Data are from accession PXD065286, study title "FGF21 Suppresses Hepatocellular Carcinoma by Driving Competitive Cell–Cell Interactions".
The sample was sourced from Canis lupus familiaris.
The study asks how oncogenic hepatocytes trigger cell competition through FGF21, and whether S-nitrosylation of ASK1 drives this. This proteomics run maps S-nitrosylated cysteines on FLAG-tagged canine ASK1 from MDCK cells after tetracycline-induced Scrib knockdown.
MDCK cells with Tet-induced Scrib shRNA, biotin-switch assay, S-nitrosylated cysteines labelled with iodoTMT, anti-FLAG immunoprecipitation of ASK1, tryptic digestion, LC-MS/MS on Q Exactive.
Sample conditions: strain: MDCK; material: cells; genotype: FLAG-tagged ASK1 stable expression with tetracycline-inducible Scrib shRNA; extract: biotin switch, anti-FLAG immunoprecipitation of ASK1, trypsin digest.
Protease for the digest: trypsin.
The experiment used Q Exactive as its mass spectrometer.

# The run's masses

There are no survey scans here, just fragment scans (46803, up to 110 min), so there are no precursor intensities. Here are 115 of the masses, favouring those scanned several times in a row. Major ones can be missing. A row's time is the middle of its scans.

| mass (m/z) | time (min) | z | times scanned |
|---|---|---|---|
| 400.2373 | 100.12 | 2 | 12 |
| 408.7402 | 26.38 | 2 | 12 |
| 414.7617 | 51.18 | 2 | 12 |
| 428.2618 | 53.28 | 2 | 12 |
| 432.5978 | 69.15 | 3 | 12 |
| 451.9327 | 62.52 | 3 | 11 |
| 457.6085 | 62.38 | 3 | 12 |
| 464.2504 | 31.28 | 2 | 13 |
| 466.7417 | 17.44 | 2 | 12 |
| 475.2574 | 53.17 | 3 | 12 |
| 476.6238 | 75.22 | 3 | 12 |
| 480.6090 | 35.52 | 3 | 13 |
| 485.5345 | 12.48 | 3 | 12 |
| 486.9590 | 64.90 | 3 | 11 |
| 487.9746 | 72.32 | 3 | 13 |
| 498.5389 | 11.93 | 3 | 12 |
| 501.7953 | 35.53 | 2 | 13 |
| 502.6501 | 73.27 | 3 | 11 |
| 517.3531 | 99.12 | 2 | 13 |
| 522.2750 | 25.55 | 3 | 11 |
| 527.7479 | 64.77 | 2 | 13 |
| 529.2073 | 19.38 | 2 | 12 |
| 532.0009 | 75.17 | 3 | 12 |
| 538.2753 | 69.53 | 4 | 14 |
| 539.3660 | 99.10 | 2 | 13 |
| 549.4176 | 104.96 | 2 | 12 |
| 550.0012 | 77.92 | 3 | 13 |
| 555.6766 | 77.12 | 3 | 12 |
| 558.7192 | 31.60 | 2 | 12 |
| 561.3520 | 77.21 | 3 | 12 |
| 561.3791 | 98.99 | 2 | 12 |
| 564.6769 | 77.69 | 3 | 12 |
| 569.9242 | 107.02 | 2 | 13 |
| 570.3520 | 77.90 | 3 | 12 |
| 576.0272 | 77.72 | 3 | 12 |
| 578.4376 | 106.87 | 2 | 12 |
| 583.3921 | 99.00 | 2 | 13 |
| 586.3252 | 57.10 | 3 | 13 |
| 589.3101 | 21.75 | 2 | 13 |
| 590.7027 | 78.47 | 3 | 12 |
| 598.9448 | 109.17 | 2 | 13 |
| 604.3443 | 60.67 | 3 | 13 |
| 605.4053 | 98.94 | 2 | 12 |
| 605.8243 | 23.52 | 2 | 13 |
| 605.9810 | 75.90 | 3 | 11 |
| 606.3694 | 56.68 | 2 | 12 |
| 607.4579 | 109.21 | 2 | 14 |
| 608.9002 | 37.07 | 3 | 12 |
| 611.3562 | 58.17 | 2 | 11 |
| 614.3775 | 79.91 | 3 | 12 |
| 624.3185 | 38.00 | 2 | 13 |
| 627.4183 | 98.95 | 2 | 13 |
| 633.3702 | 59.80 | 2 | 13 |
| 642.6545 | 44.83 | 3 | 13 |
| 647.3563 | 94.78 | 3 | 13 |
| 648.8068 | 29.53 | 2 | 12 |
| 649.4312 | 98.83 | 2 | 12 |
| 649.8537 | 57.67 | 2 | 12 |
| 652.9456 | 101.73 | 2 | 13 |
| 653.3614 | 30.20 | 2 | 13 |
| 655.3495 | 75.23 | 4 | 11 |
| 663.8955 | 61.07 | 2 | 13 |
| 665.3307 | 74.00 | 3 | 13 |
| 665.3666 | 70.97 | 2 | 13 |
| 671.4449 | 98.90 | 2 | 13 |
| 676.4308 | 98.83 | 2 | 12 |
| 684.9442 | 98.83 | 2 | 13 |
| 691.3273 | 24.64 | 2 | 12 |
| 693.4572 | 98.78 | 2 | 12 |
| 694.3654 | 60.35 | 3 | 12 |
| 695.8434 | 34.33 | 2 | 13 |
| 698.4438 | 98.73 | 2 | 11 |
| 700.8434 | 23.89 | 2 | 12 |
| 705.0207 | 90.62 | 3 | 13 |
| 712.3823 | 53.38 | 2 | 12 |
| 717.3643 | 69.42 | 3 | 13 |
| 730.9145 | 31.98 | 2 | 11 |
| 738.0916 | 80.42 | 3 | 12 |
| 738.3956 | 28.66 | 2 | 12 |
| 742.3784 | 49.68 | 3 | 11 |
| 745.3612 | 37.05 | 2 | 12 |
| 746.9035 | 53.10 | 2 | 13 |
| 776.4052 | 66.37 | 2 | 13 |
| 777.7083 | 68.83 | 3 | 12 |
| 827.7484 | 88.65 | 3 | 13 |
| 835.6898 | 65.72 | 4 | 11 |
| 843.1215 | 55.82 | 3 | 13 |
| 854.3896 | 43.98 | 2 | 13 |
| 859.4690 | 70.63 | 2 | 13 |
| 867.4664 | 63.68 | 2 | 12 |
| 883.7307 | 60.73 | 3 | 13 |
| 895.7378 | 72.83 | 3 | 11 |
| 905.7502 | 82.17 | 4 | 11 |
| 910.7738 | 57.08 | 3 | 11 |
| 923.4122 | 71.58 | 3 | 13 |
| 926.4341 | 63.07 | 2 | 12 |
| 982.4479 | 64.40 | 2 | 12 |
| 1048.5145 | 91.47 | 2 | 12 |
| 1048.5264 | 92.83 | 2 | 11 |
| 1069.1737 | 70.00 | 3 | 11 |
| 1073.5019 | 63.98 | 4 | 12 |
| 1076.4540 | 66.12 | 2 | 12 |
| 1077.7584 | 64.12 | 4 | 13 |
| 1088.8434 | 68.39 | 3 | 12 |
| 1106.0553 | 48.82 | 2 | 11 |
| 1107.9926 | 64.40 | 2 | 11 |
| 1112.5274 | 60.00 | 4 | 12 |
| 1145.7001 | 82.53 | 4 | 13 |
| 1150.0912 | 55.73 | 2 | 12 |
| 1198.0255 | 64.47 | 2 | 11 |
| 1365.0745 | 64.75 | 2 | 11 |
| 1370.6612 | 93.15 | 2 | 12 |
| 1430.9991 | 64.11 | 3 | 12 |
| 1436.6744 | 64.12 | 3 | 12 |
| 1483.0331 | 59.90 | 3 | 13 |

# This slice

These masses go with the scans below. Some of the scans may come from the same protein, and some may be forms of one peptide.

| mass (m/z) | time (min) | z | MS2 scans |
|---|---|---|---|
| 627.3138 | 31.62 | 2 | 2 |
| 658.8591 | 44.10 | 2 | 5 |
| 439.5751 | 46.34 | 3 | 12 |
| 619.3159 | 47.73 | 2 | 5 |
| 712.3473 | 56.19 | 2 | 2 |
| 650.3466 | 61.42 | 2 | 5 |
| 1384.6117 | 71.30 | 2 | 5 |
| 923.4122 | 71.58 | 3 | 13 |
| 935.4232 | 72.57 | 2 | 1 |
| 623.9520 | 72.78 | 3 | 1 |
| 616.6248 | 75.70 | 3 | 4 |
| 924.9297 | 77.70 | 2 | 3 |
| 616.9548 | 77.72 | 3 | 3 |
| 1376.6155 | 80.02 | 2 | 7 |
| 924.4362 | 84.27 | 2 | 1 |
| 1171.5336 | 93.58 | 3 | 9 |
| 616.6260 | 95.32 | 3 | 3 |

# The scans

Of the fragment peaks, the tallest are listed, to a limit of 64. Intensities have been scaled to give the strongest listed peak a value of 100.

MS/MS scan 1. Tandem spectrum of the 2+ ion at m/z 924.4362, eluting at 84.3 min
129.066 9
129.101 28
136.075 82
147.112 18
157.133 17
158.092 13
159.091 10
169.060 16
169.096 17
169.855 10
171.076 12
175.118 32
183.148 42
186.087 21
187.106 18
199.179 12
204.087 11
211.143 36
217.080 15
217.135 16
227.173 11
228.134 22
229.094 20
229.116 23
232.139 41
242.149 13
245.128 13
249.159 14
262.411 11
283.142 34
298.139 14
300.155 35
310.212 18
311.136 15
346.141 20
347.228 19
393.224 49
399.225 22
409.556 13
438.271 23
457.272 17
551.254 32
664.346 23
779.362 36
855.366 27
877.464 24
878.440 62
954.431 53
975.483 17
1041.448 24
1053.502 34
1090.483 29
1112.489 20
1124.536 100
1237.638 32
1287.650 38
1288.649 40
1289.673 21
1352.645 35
What each peak is:
175.118	y1
393.224	y3
855.366	y7
954.431	y8
1053.502	y9
1124.536	y10
1352.645	y12
311.136	b2
158.092	y1-NH3
975.483	b9-H2O
283.142	a2
300.155	internal-ADI
399.225	internal-DIAV
136.075	imm Y
Sequence: FYNADIAVVEMSDAFR
Confidence: 99%
Other possibilities: none close

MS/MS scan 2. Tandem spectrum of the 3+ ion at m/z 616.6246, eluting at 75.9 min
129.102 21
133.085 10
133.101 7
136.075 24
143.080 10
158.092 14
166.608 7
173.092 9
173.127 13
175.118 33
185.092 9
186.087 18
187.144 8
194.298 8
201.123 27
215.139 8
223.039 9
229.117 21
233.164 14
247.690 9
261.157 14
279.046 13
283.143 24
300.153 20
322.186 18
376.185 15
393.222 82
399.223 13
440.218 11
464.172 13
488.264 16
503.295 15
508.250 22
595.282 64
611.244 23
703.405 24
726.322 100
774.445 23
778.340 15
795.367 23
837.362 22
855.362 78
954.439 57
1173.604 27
The same neutral mass as scan 1, at another charge, but 8 min earlier. Shared peaks include scan 1's y1, y3, y7 and y8.
What each peak is:
175.118	y1
322.186	y2
393.222	y3
508.250	y4
595.282	y5
726.322	y6
855.362	y7
954.439	y8
611.244	b5
795.367	b7
158.092	y1-NH3
778.340	b7-NH3
283.143	a2
186.087	internal-NA
201.123	internal-DI-CO
229.117	internal-DI
300.153	internal-ADI
399.223	internal-DIAV
136.075	imm Y
Sequence: FYNADIAVVEMSDAFR
Confidence: 99%
Other possibilities: none close

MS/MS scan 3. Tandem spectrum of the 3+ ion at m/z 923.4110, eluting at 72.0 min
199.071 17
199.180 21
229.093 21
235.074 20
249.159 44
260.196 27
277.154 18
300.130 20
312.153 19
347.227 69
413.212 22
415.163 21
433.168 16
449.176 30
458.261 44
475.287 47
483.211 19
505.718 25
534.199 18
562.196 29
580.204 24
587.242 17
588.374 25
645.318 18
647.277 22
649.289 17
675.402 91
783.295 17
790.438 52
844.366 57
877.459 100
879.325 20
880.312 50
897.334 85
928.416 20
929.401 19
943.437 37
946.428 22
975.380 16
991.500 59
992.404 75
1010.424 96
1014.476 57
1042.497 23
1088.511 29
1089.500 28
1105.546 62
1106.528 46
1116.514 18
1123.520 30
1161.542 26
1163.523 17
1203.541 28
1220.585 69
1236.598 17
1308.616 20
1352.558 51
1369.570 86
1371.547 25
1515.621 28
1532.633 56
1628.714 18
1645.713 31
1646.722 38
What each peak is:
260.196	y2
347.227	y3
475.287	y4
588.374	y5
675.402	y6
790.438	y7
877.459	y8
991.500	y9
1105.546	y10
1220.585	y11
1369.570	y12
1532.633	y13
1645.713	y14
783.295	b7
897.334	b8
1010.424	b9
1123.520	b10
1236.598	b11
458.261	y4-NH3
1088.511	y10-NH3
1203.541	y11-NH3
1352.558	y12-NH3
1515.621	y13-NH3
199.071	b2-H2O
433.168	b4-H2O
580.204	b5-H2O
879.325	b8-H2O
880.312	b8-NH3
946.428	b9-CH4SO
992.404	b9-H2O
229.093	internal-NN
235.074	internal-SM[+15.9949]
249.159	internal-LY-CO
277.154	internal-LY
300.130	internal-ANN
413.212	internal-ANNI
1646.722	y14 iso1
Sequence: ESFSM[+15.9949]ANNIILYC[+45.9877]DNNSDSLQSLK
Confidence: 90%
Other possibilities: none close

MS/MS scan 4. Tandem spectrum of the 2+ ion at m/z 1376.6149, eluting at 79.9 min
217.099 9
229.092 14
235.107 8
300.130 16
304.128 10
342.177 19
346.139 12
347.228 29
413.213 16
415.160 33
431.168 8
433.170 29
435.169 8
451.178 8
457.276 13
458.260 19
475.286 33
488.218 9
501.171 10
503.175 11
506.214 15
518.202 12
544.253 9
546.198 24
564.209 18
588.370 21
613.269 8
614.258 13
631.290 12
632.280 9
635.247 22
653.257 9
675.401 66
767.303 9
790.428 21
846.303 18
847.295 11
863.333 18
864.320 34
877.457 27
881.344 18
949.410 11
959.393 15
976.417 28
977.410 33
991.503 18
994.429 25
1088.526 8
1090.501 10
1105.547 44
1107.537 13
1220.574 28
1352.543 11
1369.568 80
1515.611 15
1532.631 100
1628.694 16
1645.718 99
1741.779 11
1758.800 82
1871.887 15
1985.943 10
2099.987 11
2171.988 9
Compared with scan 3, the neutral mass is about 16.00 Da lighter. Recurring here: scan 3's y5, y6, y7, y8, y9, y10, y12 and y14. Moved by the same mass: scan 3's b7 to 767.303, b8 to 881.344, b9 to 994.429.
What each peak is:
347.228	y3
475.286	y4
588.370	y5
675.401	y6
790.428	y7
877.457	y8
991.503	y9
1105.547	y10
1369.568	y12
1645.718	y14
1758.800	y15
1871.887	y16
1985.943	y17
2099.987	y18
451.178	b4
653.257	b6
767.303	b7
881.344	b8
994.429	b9
457.276	y4-H2O
458.260	y4-NH3
1088.526	y10-NH3
1352.543	y12-NH3
1628.694	y14-NH3
1741.779	y15-NH3
346.139	b3-H2O
433.170	b4-H2O
564.209	b5-H2O
635.247	b6-H2O
863.333	b8-H2O
864.320	b8-NH3
976.417	b9-H2O
977.410	b9-NH3
217.099	internal-SF-H2O
229.092	internal-NN
235.107	internal-SF
300.130	internal-ANN
342.177	internal-NNI
413.213	internal-ANNI
431.168	internal-MANN
Sequence: ESFSMANNIILYC[+45.9877]DNNSDSLQSLK
Confidence: 90%
Other possibilities: none close

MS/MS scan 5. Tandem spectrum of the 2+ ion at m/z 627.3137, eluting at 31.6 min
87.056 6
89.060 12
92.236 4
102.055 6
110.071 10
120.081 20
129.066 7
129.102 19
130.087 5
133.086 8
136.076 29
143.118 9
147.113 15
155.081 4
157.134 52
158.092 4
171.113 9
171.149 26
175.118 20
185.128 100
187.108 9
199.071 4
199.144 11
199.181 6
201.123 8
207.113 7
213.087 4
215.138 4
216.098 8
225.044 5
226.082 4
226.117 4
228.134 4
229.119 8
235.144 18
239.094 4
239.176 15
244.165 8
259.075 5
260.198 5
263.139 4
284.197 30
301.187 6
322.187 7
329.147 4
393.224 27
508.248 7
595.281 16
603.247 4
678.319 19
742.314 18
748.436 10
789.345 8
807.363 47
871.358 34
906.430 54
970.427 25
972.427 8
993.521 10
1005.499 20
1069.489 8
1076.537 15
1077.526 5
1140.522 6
Compared with scan 2, the neutral mass is about 594.24 Da lighter. Shared peaks include that scan's y1, y2, y3, y4 and y5.
What each peak is:
175.118	y1
322.187	y2
393.224	y3
508.248	y4
595.281	y5
742.314	y6
871.358	y7
970.427	y8
1069.489	y9
1140.522	y10
185.128	b2
284.197	b3
158.092	y1-NH3
678.319	y6-CH4SO
807.363	y7-CH4SO
906.430	y8-CH4SO
1005.499	y9-CH4SO
1076.537	y10-CH4SO
157.134	a2
143.118	internal-AV-CO
171.113	internal-AV
171.149	internal-VV-CO
199.144	internal-VV
201.123	internal-VE-CO
229.119	internal-VE
102.055	imm E
120.081	imm F
Sequence: IAVVEM(+15.99)SDAFR
Confidence: 99%
Other possibilities: none close

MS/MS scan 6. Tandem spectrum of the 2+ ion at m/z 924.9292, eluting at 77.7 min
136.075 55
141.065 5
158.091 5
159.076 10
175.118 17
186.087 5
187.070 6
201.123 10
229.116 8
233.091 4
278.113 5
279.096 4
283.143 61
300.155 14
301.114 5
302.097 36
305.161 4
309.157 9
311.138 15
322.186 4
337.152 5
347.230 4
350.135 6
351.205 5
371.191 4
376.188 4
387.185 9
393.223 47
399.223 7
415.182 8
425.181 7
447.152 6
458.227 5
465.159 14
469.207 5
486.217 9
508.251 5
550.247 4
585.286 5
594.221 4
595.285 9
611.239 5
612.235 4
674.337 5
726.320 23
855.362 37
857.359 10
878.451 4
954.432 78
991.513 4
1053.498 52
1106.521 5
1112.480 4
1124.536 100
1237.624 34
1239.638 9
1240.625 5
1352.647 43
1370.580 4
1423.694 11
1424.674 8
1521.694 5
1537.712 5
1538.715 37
What each peak is:
175.118	y1
322.186	y2
393.223	y3
508.251	y4
595.285	y5
726.320	y6
855.362	y7
954.432	y8
1053.498	y9
1124.536	y10
1237.624	y11
1352.647	y12
1423.694	y13
1538.715	y14
311.138	b2
612.235	b5
158.091	y1-NH3
305.161	y2-NH3
469.207	y8-NH3^2
1521.694	y14-NH3
594.221	b5-H2O
283.143	a2
159.076	internal-N(+0.98)A-CO
187.070	internal-N(+0.98)A
201.123	internal-DI-CO
229.116	internal-DI
279.096	internal-YN(+0.98)
300.155	internal-ADI
302.097	internal-N(+0.98)AD
350.135	internal-YN(+0.98)A
371.191	internal-ADIA
399.223	internal-DIAV
415.182	internal-N(+0.98)ADI
465.159	internal-YN(+0.98)AD
136.075	imm Y
Sequence: FYN(+0.98)ADIAVVEMSDAFR
Confidence: 45%
Other possibilities: FYNADIAVVEMSDAFR picked at isotope +1, 10%

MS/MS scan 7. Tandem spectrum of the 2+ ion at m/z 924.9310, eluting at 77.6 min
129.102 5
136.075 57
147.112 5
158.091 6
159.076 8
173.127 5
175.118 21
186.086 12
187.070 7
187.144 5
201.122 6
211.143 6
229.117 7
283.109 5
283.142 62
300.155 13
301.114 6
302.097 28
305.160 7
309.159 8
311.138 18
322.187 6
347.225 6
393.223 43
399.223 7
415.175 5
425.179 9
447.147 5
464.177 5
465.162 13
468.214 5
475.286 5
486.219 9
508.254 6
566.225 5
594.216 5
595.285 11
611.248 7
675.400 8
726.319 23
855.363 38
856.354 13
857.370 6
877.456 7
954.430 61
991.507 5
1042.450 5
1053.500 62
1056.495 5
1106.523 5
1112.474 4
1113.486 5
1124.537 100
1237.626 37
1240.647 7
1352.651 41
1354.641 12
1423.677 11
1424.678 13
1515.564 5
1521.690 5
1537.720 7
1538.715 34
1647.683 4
What each peak is:
175.118	y1
322.187	y2
393.223	y3
508.254	y4
595.285	y5
726.319	y6
855.363	y7
954.430	y8
1053.500	y9
1124.537	y10
1237.626	y11
1352.651	y12
1423.677	y13
1537.720	y14
311.138	b2
425.179	b3
611.248	b5
158.091	y1-NH3
305.160	y2-NH3
1106.523	y10-H2O
594.216	b5-NH3
283.142	a2
159.076	internal-AD-CO
186.086	internal-NA
187.070	internal-AD
201.122	internal-DI-CO
229.117	internal-DI
300.155	internal-ADI
301.114	internal-NAD
399.223	internal-DIAV
464.177	internal-YNAD
136.075	imm Y
1424.678	y13 iso1
1538.715	y14 iso1
Sequence: FYNADIAVVEMSDAFR picked at isotope +1
Confidence: 75%
Other possibilities: none close

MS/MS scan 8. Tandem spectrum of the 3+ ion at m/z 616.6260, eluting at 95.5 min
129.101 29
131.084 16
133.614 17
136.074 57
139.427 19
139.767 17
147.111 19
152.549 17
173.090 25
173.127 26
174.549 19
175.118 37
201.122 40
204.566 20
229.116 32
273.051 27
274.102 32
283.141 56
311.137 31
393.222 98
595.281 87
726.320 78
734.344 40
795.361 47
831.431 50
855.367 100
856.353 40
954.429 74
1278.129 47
Same neutral mass as scan 1, at another charge, but 11 min later. Shared peaks include scan 1's b2, y1, y3, y7 and y8.
What each peak is:
175.118	y1
393.222	y3
595.281	y5
726.320	y6
855.367	y7
954.429	y8
311.137	b2
795.361	b7
283.141	a2
201.122	internal-DI-CO
229.116	internal-DI
274.102	internal-SDA
136.074	imm Y
Sequence: FYNADIAVVEMSDAFR
Confidence: 99%
Other possibilities: none close

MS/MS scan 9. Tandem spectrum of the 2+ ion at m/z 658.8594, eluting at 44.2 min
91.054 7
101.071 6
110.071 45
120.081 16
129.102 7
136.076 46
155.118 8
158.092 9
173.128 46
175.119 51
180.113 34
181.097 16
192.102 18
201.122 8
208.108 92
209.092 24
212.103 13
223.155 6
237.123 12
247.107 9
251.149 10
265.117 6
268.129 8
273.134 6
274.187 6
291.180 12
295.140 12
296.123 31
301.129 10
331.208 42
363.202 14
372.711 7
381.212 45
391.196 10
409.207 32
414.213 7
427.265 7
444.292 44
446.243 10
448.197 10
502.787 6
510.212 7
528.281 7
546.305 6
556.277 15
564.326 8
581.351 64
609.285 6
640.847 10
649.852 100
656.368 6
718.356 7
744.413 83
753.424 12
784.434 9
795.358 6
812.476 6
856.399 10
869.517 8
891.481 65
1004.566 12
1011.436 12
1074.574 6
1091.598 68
What each peak is:
175.119	y1
274.187	y2
331.208	y3
444.292	y4
581.351	y5
291.180	y5^2
744.413	y6
372.711	y6^2
891.481	y7
446.243	y7^2
1004.566	y8
502.787	y8^2
1091.598	y9
546.305	y9^2
158.092	y1-NH3
427.265	y4-NH3
564.326	y5-NH3
1074.574	y9-NH3
208.108	b2-H2O
209.092	b2-NH3
295.140	b3-H2O
296.123	b3-NH3
409.207	b4-NH3
556.277	b5-NH3
718.356	b6-H2O
856.399	b7-NH3
101.071	a1
649.852	precursor-H2O^2
173.128	internal-SL-CO
201.122	internal-SL
223.155	internal-HL-CO
251.149	internal-HL
273.134	internal-YH-CO
301.129	internal-YH
414.213	internal-YHL
448.197	internal-FYH
110.071	imm H
120.081	imm F
136.076	imm Y
Sequence: QPSLFYHLGVR
Confidence: 99%
Other possibilities: none close

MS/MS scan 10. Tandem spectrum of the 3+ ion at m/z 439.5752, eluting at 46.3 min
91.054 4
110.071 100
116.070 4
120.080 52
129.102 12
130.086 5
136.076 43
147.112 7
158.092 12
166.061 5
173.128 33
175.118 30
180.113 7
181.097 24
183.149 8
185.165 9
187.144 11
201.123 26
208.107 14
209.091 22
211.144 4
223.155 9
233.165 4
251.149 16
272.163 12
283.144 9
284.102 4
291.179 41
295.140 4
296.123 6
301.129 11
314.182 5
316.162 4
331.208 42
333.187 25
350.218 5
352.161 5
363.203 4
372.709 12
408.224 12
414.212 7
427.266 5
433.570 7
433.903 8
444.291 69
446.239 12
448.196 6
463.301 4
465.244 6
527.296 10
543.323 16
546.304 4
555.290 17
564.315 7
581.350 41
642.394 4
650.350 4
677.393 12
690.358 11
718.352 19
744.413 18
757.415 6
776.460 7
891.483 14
Same neutral mass as scan 9, at another charge, but 2 min later. Recurring here: scan 9's y3, y4, y5, y5^2, y6, y6^2, y7 and y9^2.
What each peak is:
175.118	y1
331.208	y3
444.291	y4
581.350	y5
291.179	y5^2
744.413	y6
372.709	y6^2
891.483	y7
546.304	y9^2
158.092	y1-NH3
314.182	y3-NH3
427.266	y4-NH3
208.107	b2-H2O
209.091	b2-NH3
295.140	b3-H2O
296.123	b3-NH3
408.224	b4-H2O
555.290	b5-H2O
718.352	b6-H2O
433.570	precursor-H2O^3
433.903	precursor-NH3^3
173.128	internal-SL-CO
201.123	internal-SL
223.155	internal-HL-CO
251.149	internal-HL
301.129	internal-YH
414.212	internal-YHL
448.196	internal-FYH
110.071	imm H
120.080	imm F
136.076	imm Y
Sequence: QPSLFYHLGVR
Confidence: 99%
Other possibilities: none close

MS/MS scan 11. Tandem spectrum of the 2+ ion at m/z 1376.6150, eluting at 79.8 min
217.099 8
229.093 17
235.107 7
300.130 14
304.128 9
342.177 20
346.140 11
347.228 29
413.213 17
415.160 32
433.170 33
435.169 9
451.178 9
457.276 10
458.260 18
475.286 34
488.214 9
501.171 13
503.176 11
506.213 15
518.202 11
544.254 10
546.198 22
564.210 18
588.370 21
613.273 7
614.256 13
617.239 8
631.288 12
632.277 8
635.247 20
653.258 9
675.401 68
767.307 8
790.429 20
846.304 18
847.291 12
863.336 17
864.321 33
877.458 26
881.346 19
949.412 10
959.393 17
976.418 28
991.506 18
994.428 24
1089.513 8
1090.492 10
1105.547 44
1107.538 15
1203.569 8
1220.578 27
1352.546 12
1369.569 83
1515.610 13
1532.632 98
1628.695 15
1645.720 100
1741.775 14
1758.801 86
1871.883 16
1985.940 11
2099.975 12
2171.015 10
Same precursor as scan 4 and at about the same time. The peaks in common include that scan's y9, y10, y12, y14, y15, y16, y17 and y18.
What each peak is:
347.228	y3
475.286	y4
588.370	y5
675.401	y6
790.429	y7
877.458	y8
991.506	y9
1105.547	y10
1369.569	y12
1645.720	y14
1758.801	y15
1871.883	y16
1985.940	y17
2099.975	y18
2171.015	y19
451.178	b4
653.258	b6
767.307	b7
881.346	b8
994.428	b9
457.276	y4-H2O
458.260	y4-NH3
1352.546	y12-NH3
1628.695	y14-NH3
1741.775	y15-NH3
346.140	b3-H2O
433.170	b4-H2O
564.210	b5-H2O
635.247	b6-H2O
863.336	b8-H2O
864.321	b8-NH3
976.418	b9-H2O
1090.492	b10-NH3
1203.569	b11-NH3
217.099	internal-SF-H2O
229.093	internal-NN
235.107	internal-SF
300.130	internal-ANN
342.177	internal-NNI
413.213	internal-ANNI
Sequence: ESFSMANNIILYC[+45.9877]DNNSDSLQSLK
Confidence: 90%
Other possibilities: none close

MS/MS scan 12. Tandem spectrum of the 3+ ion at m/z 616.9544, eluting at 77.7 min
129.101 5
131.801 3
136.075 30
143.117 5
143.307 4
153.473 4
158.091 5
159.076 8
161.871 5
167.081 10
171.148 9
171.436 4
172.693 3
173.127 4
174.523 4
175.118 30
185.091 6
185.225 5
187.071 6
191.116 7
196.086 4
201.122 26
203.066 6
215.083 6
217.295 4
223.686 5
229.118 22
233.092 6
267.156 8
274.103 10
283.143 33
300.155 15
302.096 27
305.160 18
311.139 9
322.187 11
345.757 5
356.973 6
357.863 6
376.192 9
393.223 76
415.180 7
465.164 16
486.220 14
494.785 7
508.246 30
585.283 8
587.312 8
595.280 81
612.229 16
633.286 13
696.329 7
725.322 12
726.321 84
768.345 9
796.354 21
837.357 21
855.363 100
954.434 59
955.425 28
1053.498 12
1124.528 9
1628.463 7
Against scan 1, the neutral mass is about 0.98 Da heavier. Recurring here: that scan's b2, y1, y3, y7, y8, y9 and y10.
What each peak is:
175.118	y1
322.187	y2
393.223	y3
508.246	y4
595.280	y5
726.321	y6
855.363	y7
954.434	y8
1053.498	y9
1124.528	y10
311.139	b2
612.229	b5
796.354	b7
158.091	y1-NH3
305.160	y2-NH3
376.192	y3-NH3
837.357	y7-H2O
283.143	a2
159.076	internal-N(+0.98)A-CO
187.071	internal-N(+0.98)A
201.122	internal-DI-CO
203.066	internal-SD
229.118	internal-DI
274.103	internal-SDA
300.155	internal-ADI
302.096	internal-N(+0.98)AD
415.180	internal-N(+0.98)ADI
465.164	internal-YN(+0.98)AD
136.075	imm Y
Sequence: FYN(+0.98)ADIAVVEMSDAFR
Confidence: 95%
Other possibilities: none close

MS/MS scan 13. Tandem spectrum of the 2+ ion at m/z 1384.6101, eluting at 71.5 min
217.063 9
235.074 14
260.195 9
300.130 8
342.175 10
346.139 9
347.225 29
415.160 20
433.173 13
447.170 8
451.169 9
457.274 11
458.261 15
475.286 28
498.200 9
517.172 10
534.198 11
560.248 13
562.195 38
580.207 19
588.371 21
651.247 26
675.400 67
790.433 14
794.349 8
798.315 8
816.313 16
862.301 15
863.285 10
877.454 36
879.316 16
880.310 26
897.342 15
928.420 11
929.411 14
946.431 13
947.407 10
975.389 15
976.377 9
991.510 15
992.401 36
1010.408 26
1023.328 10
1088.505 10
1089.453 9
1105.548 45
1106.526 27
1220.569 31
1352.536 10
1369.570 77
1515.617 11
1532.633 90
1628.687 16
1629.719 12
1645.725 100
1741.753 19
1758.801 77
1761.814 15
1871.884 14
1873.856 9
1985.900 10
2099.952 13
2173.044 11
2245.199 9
The same neutral mass as scan 3, in a different charge state. Shared peaks include that scan's y7, y8, y9, y10, y11, y12, y13 and y14.
What each peak is:
260.195	y2
347.225	y3
475.286	y4
588.371	y5
675.400	y6
790.433	y7
877.454	y8
991.510	y9
1105.548	y10
1220.569	y11
1369.570	y12
1532.633	y13
1645.725	y14
1758.801	y15
1871.884	y16
1985.900	y17
2099.952	y18
897.342	b8
1010.408	b9
457.274	y4-H2O
458.261	y4-NH3
1088.505	y10-NH3
1352.536	y12-NH3
1515.617	y13-NH3
1628.687	y14-NH3
1741.753	y15-NH3
346.139	b3-H2O
433.173	b4-H2O
580.207	b5-H2O
651.247	b6-H2O
879.316	b8-H2O
880.310	b8-NH3
946.431	b9-CH4SO
992.401	b9-H2O
217.063	internal-SM[+15.9949]-H2O
235.074	internal-SM[+15.9949]
300.130	internal-ANN
342.175	internal-NNI
Sequence: ESFSM[+15.9949]ANNIILYC[+45.9877]DNNSDSLQSLK
Confidence: 90%
Other possibilities: none close

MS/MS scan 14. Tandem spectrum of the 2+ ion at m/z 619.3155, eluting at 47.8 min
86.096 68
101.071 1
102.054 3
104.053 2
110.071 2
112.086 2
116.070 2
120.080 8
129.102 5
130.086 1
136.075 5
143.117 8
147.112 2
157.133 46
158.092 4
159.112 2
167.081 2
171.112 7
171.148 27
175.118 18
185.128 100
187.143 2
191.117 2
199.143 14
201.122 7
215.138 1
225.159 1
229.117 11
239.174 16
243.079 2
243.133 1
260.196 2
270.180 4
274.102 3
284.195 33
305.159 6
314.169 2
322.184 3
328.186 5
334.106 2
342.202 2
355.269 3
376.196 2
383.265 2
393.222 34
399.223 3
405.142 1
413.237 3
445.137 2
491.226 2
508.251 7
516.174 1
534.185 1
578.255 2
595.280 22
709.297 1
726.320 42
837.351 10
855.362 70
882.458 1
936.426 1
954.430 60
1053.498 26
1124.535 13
Compared with scan 5, this peptide measures about 16.00 Da lighter. Recurring here: scan 5's b2, b3, y1, y2, y3, y4 and y5. Shifted by that mass: that scan's y6 to 726.320, y7 to 855.362, y8 to 954.430, y9 to 1053.498, y10 to 1124.535.
What each peak is:
175.118	y1
322.184	y2
393.222	y3
508.251	y4
595.280	y5
726.320	y6
855.362	y7
954.430	y8
1053.498	y9
1124.535	y10
185.128	b2
284.195	b3
383.265	b4
158.092	y1-NH3
305.159	y2-NH3
376.196	y3-NH3
491.226	y4-NH3
578.255	y5-NH3
709.297	y6-NH3
837.351	y7-H2O
936.426	y8-H2O
157.133	a2
355.269	a4
143.117	internal-AV-CO
171.112	internal-AV
171.148	internal-VV-CO
199.143	internal-VV
201.122	internal-VE-CO
229.117	internal-VE
270.180	internal-AVV
274.102	internal-SDA
328.186	internal-VVE
334.106	internal-MSD
399.223	internal-AVVE
405.142	internal-MSDA
86.096	imm L/I
102.054	imm E
104.053	imm M
112.086	imm R-NH3
120.080	imm F
Sequence: IAVVEMSDAFR
Confidence: 99%
Other possibilities: none close

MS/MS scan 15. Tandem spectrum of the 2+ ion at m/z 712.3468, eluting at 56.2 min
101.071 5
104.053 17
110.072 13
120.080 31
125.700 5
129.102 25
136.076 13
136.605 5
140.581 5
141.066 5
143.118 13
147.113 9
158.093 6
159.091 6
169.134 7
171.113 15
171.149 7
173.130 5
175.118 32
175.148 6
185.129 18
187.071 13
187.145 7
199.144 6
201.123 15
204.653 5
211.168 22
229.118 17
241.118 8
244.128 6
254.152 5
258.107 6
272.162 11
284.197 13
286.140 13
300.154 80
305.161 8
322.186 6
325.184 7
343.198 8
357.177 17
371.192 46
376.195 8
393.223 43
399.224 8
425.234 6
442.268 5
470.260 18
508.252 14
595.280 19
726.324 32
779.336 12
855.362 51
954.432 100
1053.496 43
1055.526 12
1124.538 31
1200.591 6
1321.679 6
Compared with scan 14, the neutral mass is about 186.06 Da heavier. Recurring here: scan 14's y3, y4, y5, y6, y7, y8, y9 and y10. Shifted by that mass: scan 14's b2 to 371.192 (b4 here), b3 to 470.260 (b5 here).
What each peak is:
175.118	y1
322.186	y2
393.223	y3
508.252	y4
595.280	y5
726.324	y6
855.362	y7
954.432	y8
1053.496	y9
1124.538	y10
187.071	b2
300.154	b3
371.192	b4
470.260	b5
158.093	y1-NH3
305.161	y2-NH3
376.195	y3-NH3
272.162	a3
343.198	a4
442.268	a5
143.118	internal-AV-CO
171.113	internal-AV
171.149	internal-VV-CO
185.129	internal-IA
199.144	internal-VV
201.123	internal-DI-CO
229.118	internal-DI
284.197	internal-IAV
399.224	internal-DIAV
104.053	imm M
120.080	imm F
Sequence: ADIAVVEMSDAFR
Confidence: 99%
Other possibilities: none close

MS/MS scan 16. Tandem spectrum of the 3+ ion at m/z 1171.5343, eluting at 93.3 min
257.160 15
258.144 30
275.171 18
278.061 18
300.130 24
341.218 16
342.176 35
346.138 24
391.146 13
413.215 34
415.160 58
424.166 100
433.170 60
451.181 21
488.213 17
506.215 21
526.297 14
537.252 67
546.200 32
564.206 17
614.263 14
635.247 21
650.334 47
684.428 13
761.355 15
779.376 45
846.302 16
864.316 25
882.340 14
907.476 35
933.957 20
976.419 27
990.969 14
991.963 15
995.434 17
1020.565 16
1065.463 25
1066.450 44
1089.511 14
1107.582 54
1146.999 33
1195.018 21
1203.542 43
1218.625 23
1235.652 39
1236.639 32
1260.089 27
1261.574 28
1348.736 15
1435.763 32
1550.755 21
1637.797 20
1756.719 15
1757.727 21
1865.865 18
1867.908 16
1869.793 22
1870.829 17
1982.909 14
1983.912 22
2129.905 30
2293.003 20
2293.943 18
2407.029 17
Relative to scan 11, this peptide measures about 760.37 Da heavier. Shared peaks include scan 11's b4. Moved by the same mass: scan 11's y3 to 1107.582 (y9 here), y4 to 1235.652 (y10 here), y5 to 1348.736 (y11 here), y6 to 1435.763 (y12 here), y8 to 1637.797 (y14 here).
What each peak is:
275.171	y2
424.166	y3
537.252	y4
650.334	y5
779.376	y6
907.476	y7
1020.565	y8
1107.582	y9
1235.652	y10
1348.736	y11
1435.763	y12
1637.797	y14
990.969	y17^2
2129.905	y18
1065.463	y18^2
2293.003	y19
1146.999	y19^2
1203.542	y20^2
1260.089	y21^2
451.181	b4
257.160	y2-H2O
258.144	y2-NH3
761.355	y6-H2O
1218.625	y10-NH3
1195.018	y20-NH3^2
346.138	b3-H2O
433.170	b4-H2O
564.206	b5-H2O
635.247	b6-H2O
864.316	b8-NH3
976.419	b9-H2O
1089.511	b10-H2O
278.061	internal-C[+45.9877]Q
300.130	internal-ANN
341.218	internal-NII
342.176	internal-NNI
391.146	internal-IC[+45.9877]Q
413.215	internal-ANNI
Sequence: ESFSMANNIILYC[+45.9877]DNNSDSLQSLKEIIC[+45.9877]QK
Confidence: 90%
Other possibilities: none close

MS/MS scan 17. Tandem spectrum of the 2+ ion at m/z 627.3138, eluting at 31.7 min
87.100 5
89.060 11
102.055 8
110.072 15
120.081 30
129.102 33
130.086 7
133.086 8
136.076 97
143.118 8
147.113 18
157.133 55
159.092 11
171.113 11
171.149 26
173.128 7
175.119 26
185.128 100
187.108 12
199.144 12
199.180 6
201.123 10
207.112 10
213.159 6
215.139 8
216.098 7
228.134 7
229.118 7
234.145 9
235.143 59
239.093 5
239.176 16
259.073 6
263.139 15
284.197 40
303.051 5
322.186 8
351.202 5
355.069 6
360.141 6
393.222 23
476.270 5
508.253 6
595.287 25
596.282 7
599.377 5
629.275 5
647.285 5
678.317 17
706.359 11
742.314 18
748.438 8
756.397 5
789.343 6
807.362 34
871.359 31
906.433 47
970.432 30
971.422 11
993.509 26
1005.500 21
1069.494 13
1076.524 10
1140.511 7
The same precursor as scan 5 and at about the same time. The peaks in common include scan 5's y2, y3, y4, y5, y6, y7, y8 and y9.
What each peak is:
175.119	y1
322.186	y2
393.222	y3
508.253	y4
595.287	y5
742.314	y6
871.359	y7
970.432	y8
1069.494	y9
185.128	b2
284.197	b3
678.317	y6-CH4SO
807.362	y7-CH4SO
906.433	y8-CH4SO
1005.500	y9-CH4SO
157.133	a2
102.055	imm E
120.081	imm F
Sequence: IAVVEM(+15.99)SDAFR
Confidence: 99%
Other possibilities: none close

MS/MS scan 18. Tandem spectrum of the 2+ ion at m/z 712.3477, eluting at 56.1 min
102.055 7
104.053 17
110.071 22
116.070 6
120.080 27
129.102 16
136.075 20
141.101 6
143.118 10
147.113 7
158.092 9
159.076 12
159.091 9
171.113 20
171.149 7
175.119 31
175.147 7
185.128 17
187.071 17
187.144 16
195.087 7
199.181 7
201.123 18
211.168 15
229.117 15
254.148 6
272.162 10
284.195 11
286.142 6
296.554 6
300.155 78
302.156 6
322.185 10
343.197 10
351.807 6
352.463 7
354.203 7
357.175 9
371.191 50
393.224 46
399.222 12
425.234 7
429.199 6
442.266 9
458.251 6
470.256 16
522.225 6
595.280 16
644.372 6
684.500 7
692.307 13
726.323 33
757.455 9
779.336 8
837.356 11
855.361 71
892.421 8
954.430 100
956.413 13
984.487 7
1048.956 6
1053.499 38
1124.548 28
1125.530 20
Same precursor as scan 15 and at about the same time. Recurring here: scan 15's y2, y3, y5, y6, y7, y8, y9 and y10.
What each peak is:
175.119	y1
322.185	y2
393.224	y3
595.280	y5
726.323	y6
855.361	y7
954.430	y8
1053.499	y9
1124.548	y10
187.071	b2
300.155	b3
371.191	b4
470.256	b5
158.092	y1-NH3
837.356	y7-H2O
159.076	a2
272.162	a3
343.197	a4
442.266	a5
143.118	internal-AV-CO
171.113	internal-AV
185.128	internal-IA
201.123	internal-DI-CO
229.117	internal-DI
284.195	internal-IAV
399.222	internal-DIAV
102.055	imm E
104.053	imm M
120.080	imm F
Sequence: ADIAVVEMSDAFR
Confidence: 99%
Other possibilities: none close

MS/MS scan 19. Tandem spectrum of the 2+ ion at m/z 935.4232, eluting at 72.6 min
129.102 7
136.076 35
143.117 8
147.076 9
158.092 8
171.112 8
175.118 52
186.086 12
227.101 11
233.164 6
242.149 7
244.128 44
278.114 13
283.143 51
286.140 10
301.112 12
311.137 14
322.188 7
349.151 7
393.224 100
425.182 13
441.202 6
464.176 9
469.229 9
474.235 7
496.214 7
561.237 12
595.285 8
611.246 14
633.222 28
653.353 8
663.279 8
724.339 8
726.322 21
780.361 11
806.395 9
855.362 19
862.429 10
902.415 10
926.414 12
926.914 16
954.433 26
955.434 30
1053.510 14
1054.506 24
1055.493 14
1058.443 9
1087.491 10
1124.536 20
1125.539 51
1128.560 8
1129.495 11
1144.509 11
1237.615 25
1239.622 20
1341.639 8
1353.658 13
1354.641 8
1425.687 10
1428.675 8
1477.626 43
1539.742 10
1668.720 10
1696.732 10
Relative to scan 1, this peptide measures about 21.97 Da heavier. Recurring here: that scan's b2, y1, y3, y7, y8, y9 and y10.
What each peak is:
175.118	y1
322.188	y2
393.224	y3
595.285	y5
726.322	y6
855.362	y7
954.433	y8
1053.510	y9
1124.536	y10
1237.615	y11
780.361	y14^2
311.137	b2
425.182	b3
496.214	b4
633.222	b5
1144.509	b10
1477.626	b13
158.092	y1-NH3
283.143	a2
926.414	precursor-H2O^2
926.914	precursor-NH3^2
143.117	internal-AV-CO
171.112	internal-AV
186.086	internal-NA
278.114	internal-YN
349.151	internal-YNA
136.076	imm Y
955.434	y8 iso1
Sequence: FYNADIAVVEMSDAFR with a sodium ion in place of a proton (+21.982 Da); the site is not settled
Confidence: 90%
Other possibilities: none close

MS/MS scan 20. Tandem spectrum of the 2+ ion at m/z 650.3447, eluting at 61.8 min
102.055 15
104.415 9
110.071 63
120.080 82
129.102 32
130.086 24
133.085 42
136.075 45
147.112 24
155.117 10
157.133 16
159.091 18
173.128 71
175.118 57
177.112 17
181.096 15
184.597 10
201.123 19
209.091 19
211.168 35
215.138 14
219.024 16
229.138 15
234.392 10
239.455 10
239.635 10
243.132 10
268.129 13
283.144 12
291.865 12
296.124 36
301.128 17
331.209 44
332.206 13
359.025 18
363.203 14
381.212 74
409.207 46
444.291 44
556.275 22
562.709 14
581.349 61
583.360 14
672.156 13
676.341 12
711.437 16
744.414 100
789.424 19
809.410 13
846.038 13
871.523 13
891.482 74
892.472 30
Against scan 10, this peptide measures about 17.03 Da lighter. Shared peaks include that scan's y1, y3, y4, y5, y6 and y7.
What each peak is:
175.118	y1
331.209	y3
444.291	y4
581.349	y5
744.414	y6
891.482	y7
209.091	b2
296.124	b3
409.207	b4
556.275	b5
181.096	a2
268.129	a3
381.212	a4
173.128	internal-SL-CO
201.123	internal-SL
301.128	internal-YH
110.071	imm H
120.080	imm F
136.075	imm Y
Sequence: (-17.03)-QPSLFYHLGVR
Confidence: 99%
Other possibilities: none close

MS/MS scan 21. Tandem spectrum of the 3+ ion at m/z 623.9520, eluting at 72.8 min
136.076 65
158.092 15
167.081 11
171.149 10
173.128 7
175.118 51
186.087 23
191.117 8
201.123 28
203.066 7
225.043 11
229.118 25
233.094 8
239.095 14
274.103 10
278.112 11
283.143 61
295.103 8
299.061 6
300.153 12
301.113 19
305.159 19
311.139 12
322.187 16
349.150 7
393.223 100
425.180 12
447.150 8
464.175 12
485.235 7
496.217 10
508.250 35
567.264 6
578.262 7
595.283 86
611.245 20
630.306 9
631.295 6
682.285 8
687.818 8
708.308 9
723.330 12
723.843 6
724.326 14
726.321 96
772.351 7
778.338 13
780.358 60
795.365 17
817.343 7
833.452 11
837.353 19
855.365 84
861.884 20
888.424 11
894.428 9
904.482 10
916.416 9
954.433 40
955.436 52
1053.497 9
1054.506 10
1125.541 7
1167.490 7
Same neutral mass and time as scan 19, whose y2, y3, y5, y6, y7, y8, y9 and y14^2 recur. So it is probably the same peptide, although on its own this scan gives no match.
What each peak is: none made
Sequence: not identified

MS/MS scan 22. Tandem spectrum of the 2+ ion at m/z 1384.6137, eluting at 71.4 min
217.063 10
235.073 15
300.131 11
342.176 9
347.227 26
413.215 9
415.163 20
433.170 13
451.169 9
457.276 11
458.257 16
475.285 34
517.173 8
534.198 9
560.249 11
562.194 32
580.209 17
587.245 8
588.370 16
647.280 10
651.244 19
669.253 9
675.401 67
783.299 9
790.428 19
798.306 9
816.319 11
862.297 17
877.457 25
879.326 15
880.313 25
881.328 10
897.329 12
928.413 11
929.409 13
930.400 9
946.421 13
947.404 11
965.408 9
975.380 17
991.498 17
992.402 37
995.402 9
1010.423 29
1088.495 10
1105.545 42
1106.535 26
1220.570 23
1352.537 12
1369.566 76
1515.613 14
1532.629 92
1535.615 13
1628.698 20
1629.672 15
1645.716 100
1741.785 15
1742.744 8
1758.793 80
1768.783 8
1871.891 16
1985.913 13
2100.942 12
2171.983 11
Same neutral mass as scan 3, in a different charge state. The peaks in common include scan 3's y7, y8, y9, y10, y11, y12, y13 and y14.
What each peak is:
347.227	y3
475.285	y4
588.370	y5
675.401	y6
790.428	y7
877.457	y8
991.498	y9
1105.545	y10
1220.570	y11
1369.566	y12
1532.629	y13
1645.716	y14
1758.793	y15
1871.891	y16
1985.913	y17
669.253	b6
783.299	b7
897.329	b8
1010.423	b9
457.276	y4-H2O
458.257	y4-NH3
1352.537	y12-NH3
1515.613	y13-NH3
1628.698	y14-NH3
1741.785	y15-NH3
433.170	b4-H2O
580.209	b5-H2O
651.244	b6-H2O
879.326	b8-H2O
880.313	b8-NH3
946.421	b9-CH4SO
992.402	b9-H2O
217.063	internal-SM[+15.9949]-H2O
235.073	internal-SM[+15.9949]
300.131	internal-ANN
342.176	internal-NNI
413.215	internal-ANNI
Sequence: ESFSM[+15.9949]ANNIILYC[+45.9877]DNNSDSLQSLK
Confidence: 90%
Other possibilities: none close

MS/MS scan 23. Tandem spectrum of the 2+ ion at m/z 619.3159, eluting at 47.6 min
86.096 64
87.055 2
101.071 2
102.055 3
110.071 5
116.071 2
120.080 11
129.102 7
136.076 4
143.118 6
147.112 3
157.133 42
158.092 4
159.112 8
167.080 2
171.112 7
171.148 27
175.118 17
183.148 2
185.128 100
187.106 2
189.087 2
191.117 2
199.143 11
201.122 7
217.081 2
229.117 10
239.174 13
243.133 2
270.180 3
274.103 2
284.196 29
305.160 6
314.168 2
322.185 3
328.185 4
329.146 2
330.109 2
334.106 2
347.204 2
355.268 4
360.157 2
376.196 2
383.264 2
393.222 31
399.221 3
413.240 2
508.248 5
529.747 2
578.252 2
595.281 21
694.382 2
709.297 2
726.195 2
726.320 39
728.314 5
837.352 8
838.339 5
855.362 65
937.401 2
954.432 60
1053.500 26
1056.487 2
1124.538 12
The same precursor as scan 14 and at about the same time. Shared peaks include scan 14's y3, y4, y5, y6, y7, y8, y9 and y10.
What each peak is:
175.118	y1
322.185	y2
393.222	y3
508.248	y4
595.281	y5
726.320	y6
855.362	y7
954.432	y8
1053.500	y9
1124.538	y10
185.128	b2
284.196	b3
383.264	b4
158.092	y1-NH3
305.160	y2-NH3
376.196	y3-NH3
578.252	y5-NH3
709.297	y6-NH3
837.352	y7-H2O
838.339	y7-NH3
937.401	y8-NH3
157.133	a2
355.268	a4
143.118	internal-AV-CO
171.112	internal-AV
171.148	internal-VV-CO
199.143	internal-VV
201.122	internal-VE-CO
229.117	internal-VE
270.180	internal-AVV
274.103	internal-SDA
328.185	internal-VVE
334.106	internal-MSD
360.157	internal-VEM
399.221	internal-AVVE
86.096	imm L/I
102.055	imm E
120.080	imm F
Sequence: IAVVEMSDAFR
Confidence: 99%
Other possibilities: none close

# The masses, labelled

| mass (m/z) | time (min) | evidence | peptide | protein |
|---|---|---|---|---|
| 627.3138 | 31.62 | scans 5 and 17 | IAVVEM(+15.99)SDAFR | MAP3K5 |
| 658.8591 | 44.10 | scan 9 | QPSLFYHLGVR | MAP3K5 |
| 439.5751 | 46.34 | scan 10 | QPSLFYHLGVR | MAP3K5 |
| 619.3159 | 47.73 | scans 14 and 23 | IAVVEMSDAFR | MAP3K5 |
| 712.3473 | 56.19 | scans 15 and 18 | ADIAVVEMSDAFR | MAP3K5 |
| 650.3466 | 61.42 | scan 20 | (-17.03)-QPSLFYHLGVR | MAP3K5 |
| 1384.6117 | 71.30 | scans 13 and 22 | ESFSM[+15.9949]ANNIILYC[+45.9877]DNNSDSLQSLK | MAP3K5 |
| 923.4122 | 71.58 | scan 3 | ESFSM[+15.9949]ANNIILYC[+45.9877]DNNSDSLQSLK | MAP3K5 |
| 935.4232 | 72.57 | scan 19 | FYNADIAVVEMSDAFR plus a sodium ion in place of a proton (+21.982 Da), site not determined | MAP3K5 |
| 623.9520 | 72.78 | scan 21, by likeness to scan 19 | FYNADIAVVEMSDAFR + a sodium ion in place of a proton (+21.982 Da) (site open) | MAP3K5 |
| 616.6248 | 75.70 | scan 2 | FYNADIAVVEMSDAFR | MAP3K5 |
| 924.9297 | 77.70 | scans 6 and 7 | FYNADIAVVEMSDAFR picked at isotope +1 (uncertain) | MAP3K5, if the peptide is right |
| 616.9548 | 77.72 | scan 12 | FYN(+0.98)ADIAVVEMSDAFR | MAP3K5 |
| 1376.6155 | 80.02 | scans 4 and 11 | ESFSMANNIILYC[+45.9877]DNNSDSLQSLK | MAP3K5 |
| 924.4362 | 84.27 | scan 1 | FYNADIAVVEMSDAFR | MAP3K5 |
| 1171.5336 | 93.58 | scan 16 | ESFSMANNIILYC[+45.9877]DNNSDSLQSLKEIIC[+45.9877]QK | MAP3K5 |
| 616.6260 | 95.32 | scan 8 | FYNADIAVVEMSDAFR | MAP3K5 |

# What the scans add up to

- Scans 1, 2, 3, 4, 5, 8, 9, 10, 11, 12, 13, 14, 15, 16, 17, 18, 19, 20, 22 and 23: 6 peptides of mitogen-activated protein kinase kinase kinase (MAP3K5, A0A8C0RVK6). These scans cover residues 138-194 of its 1366 residues. Scans 6 and 7 may belong here too.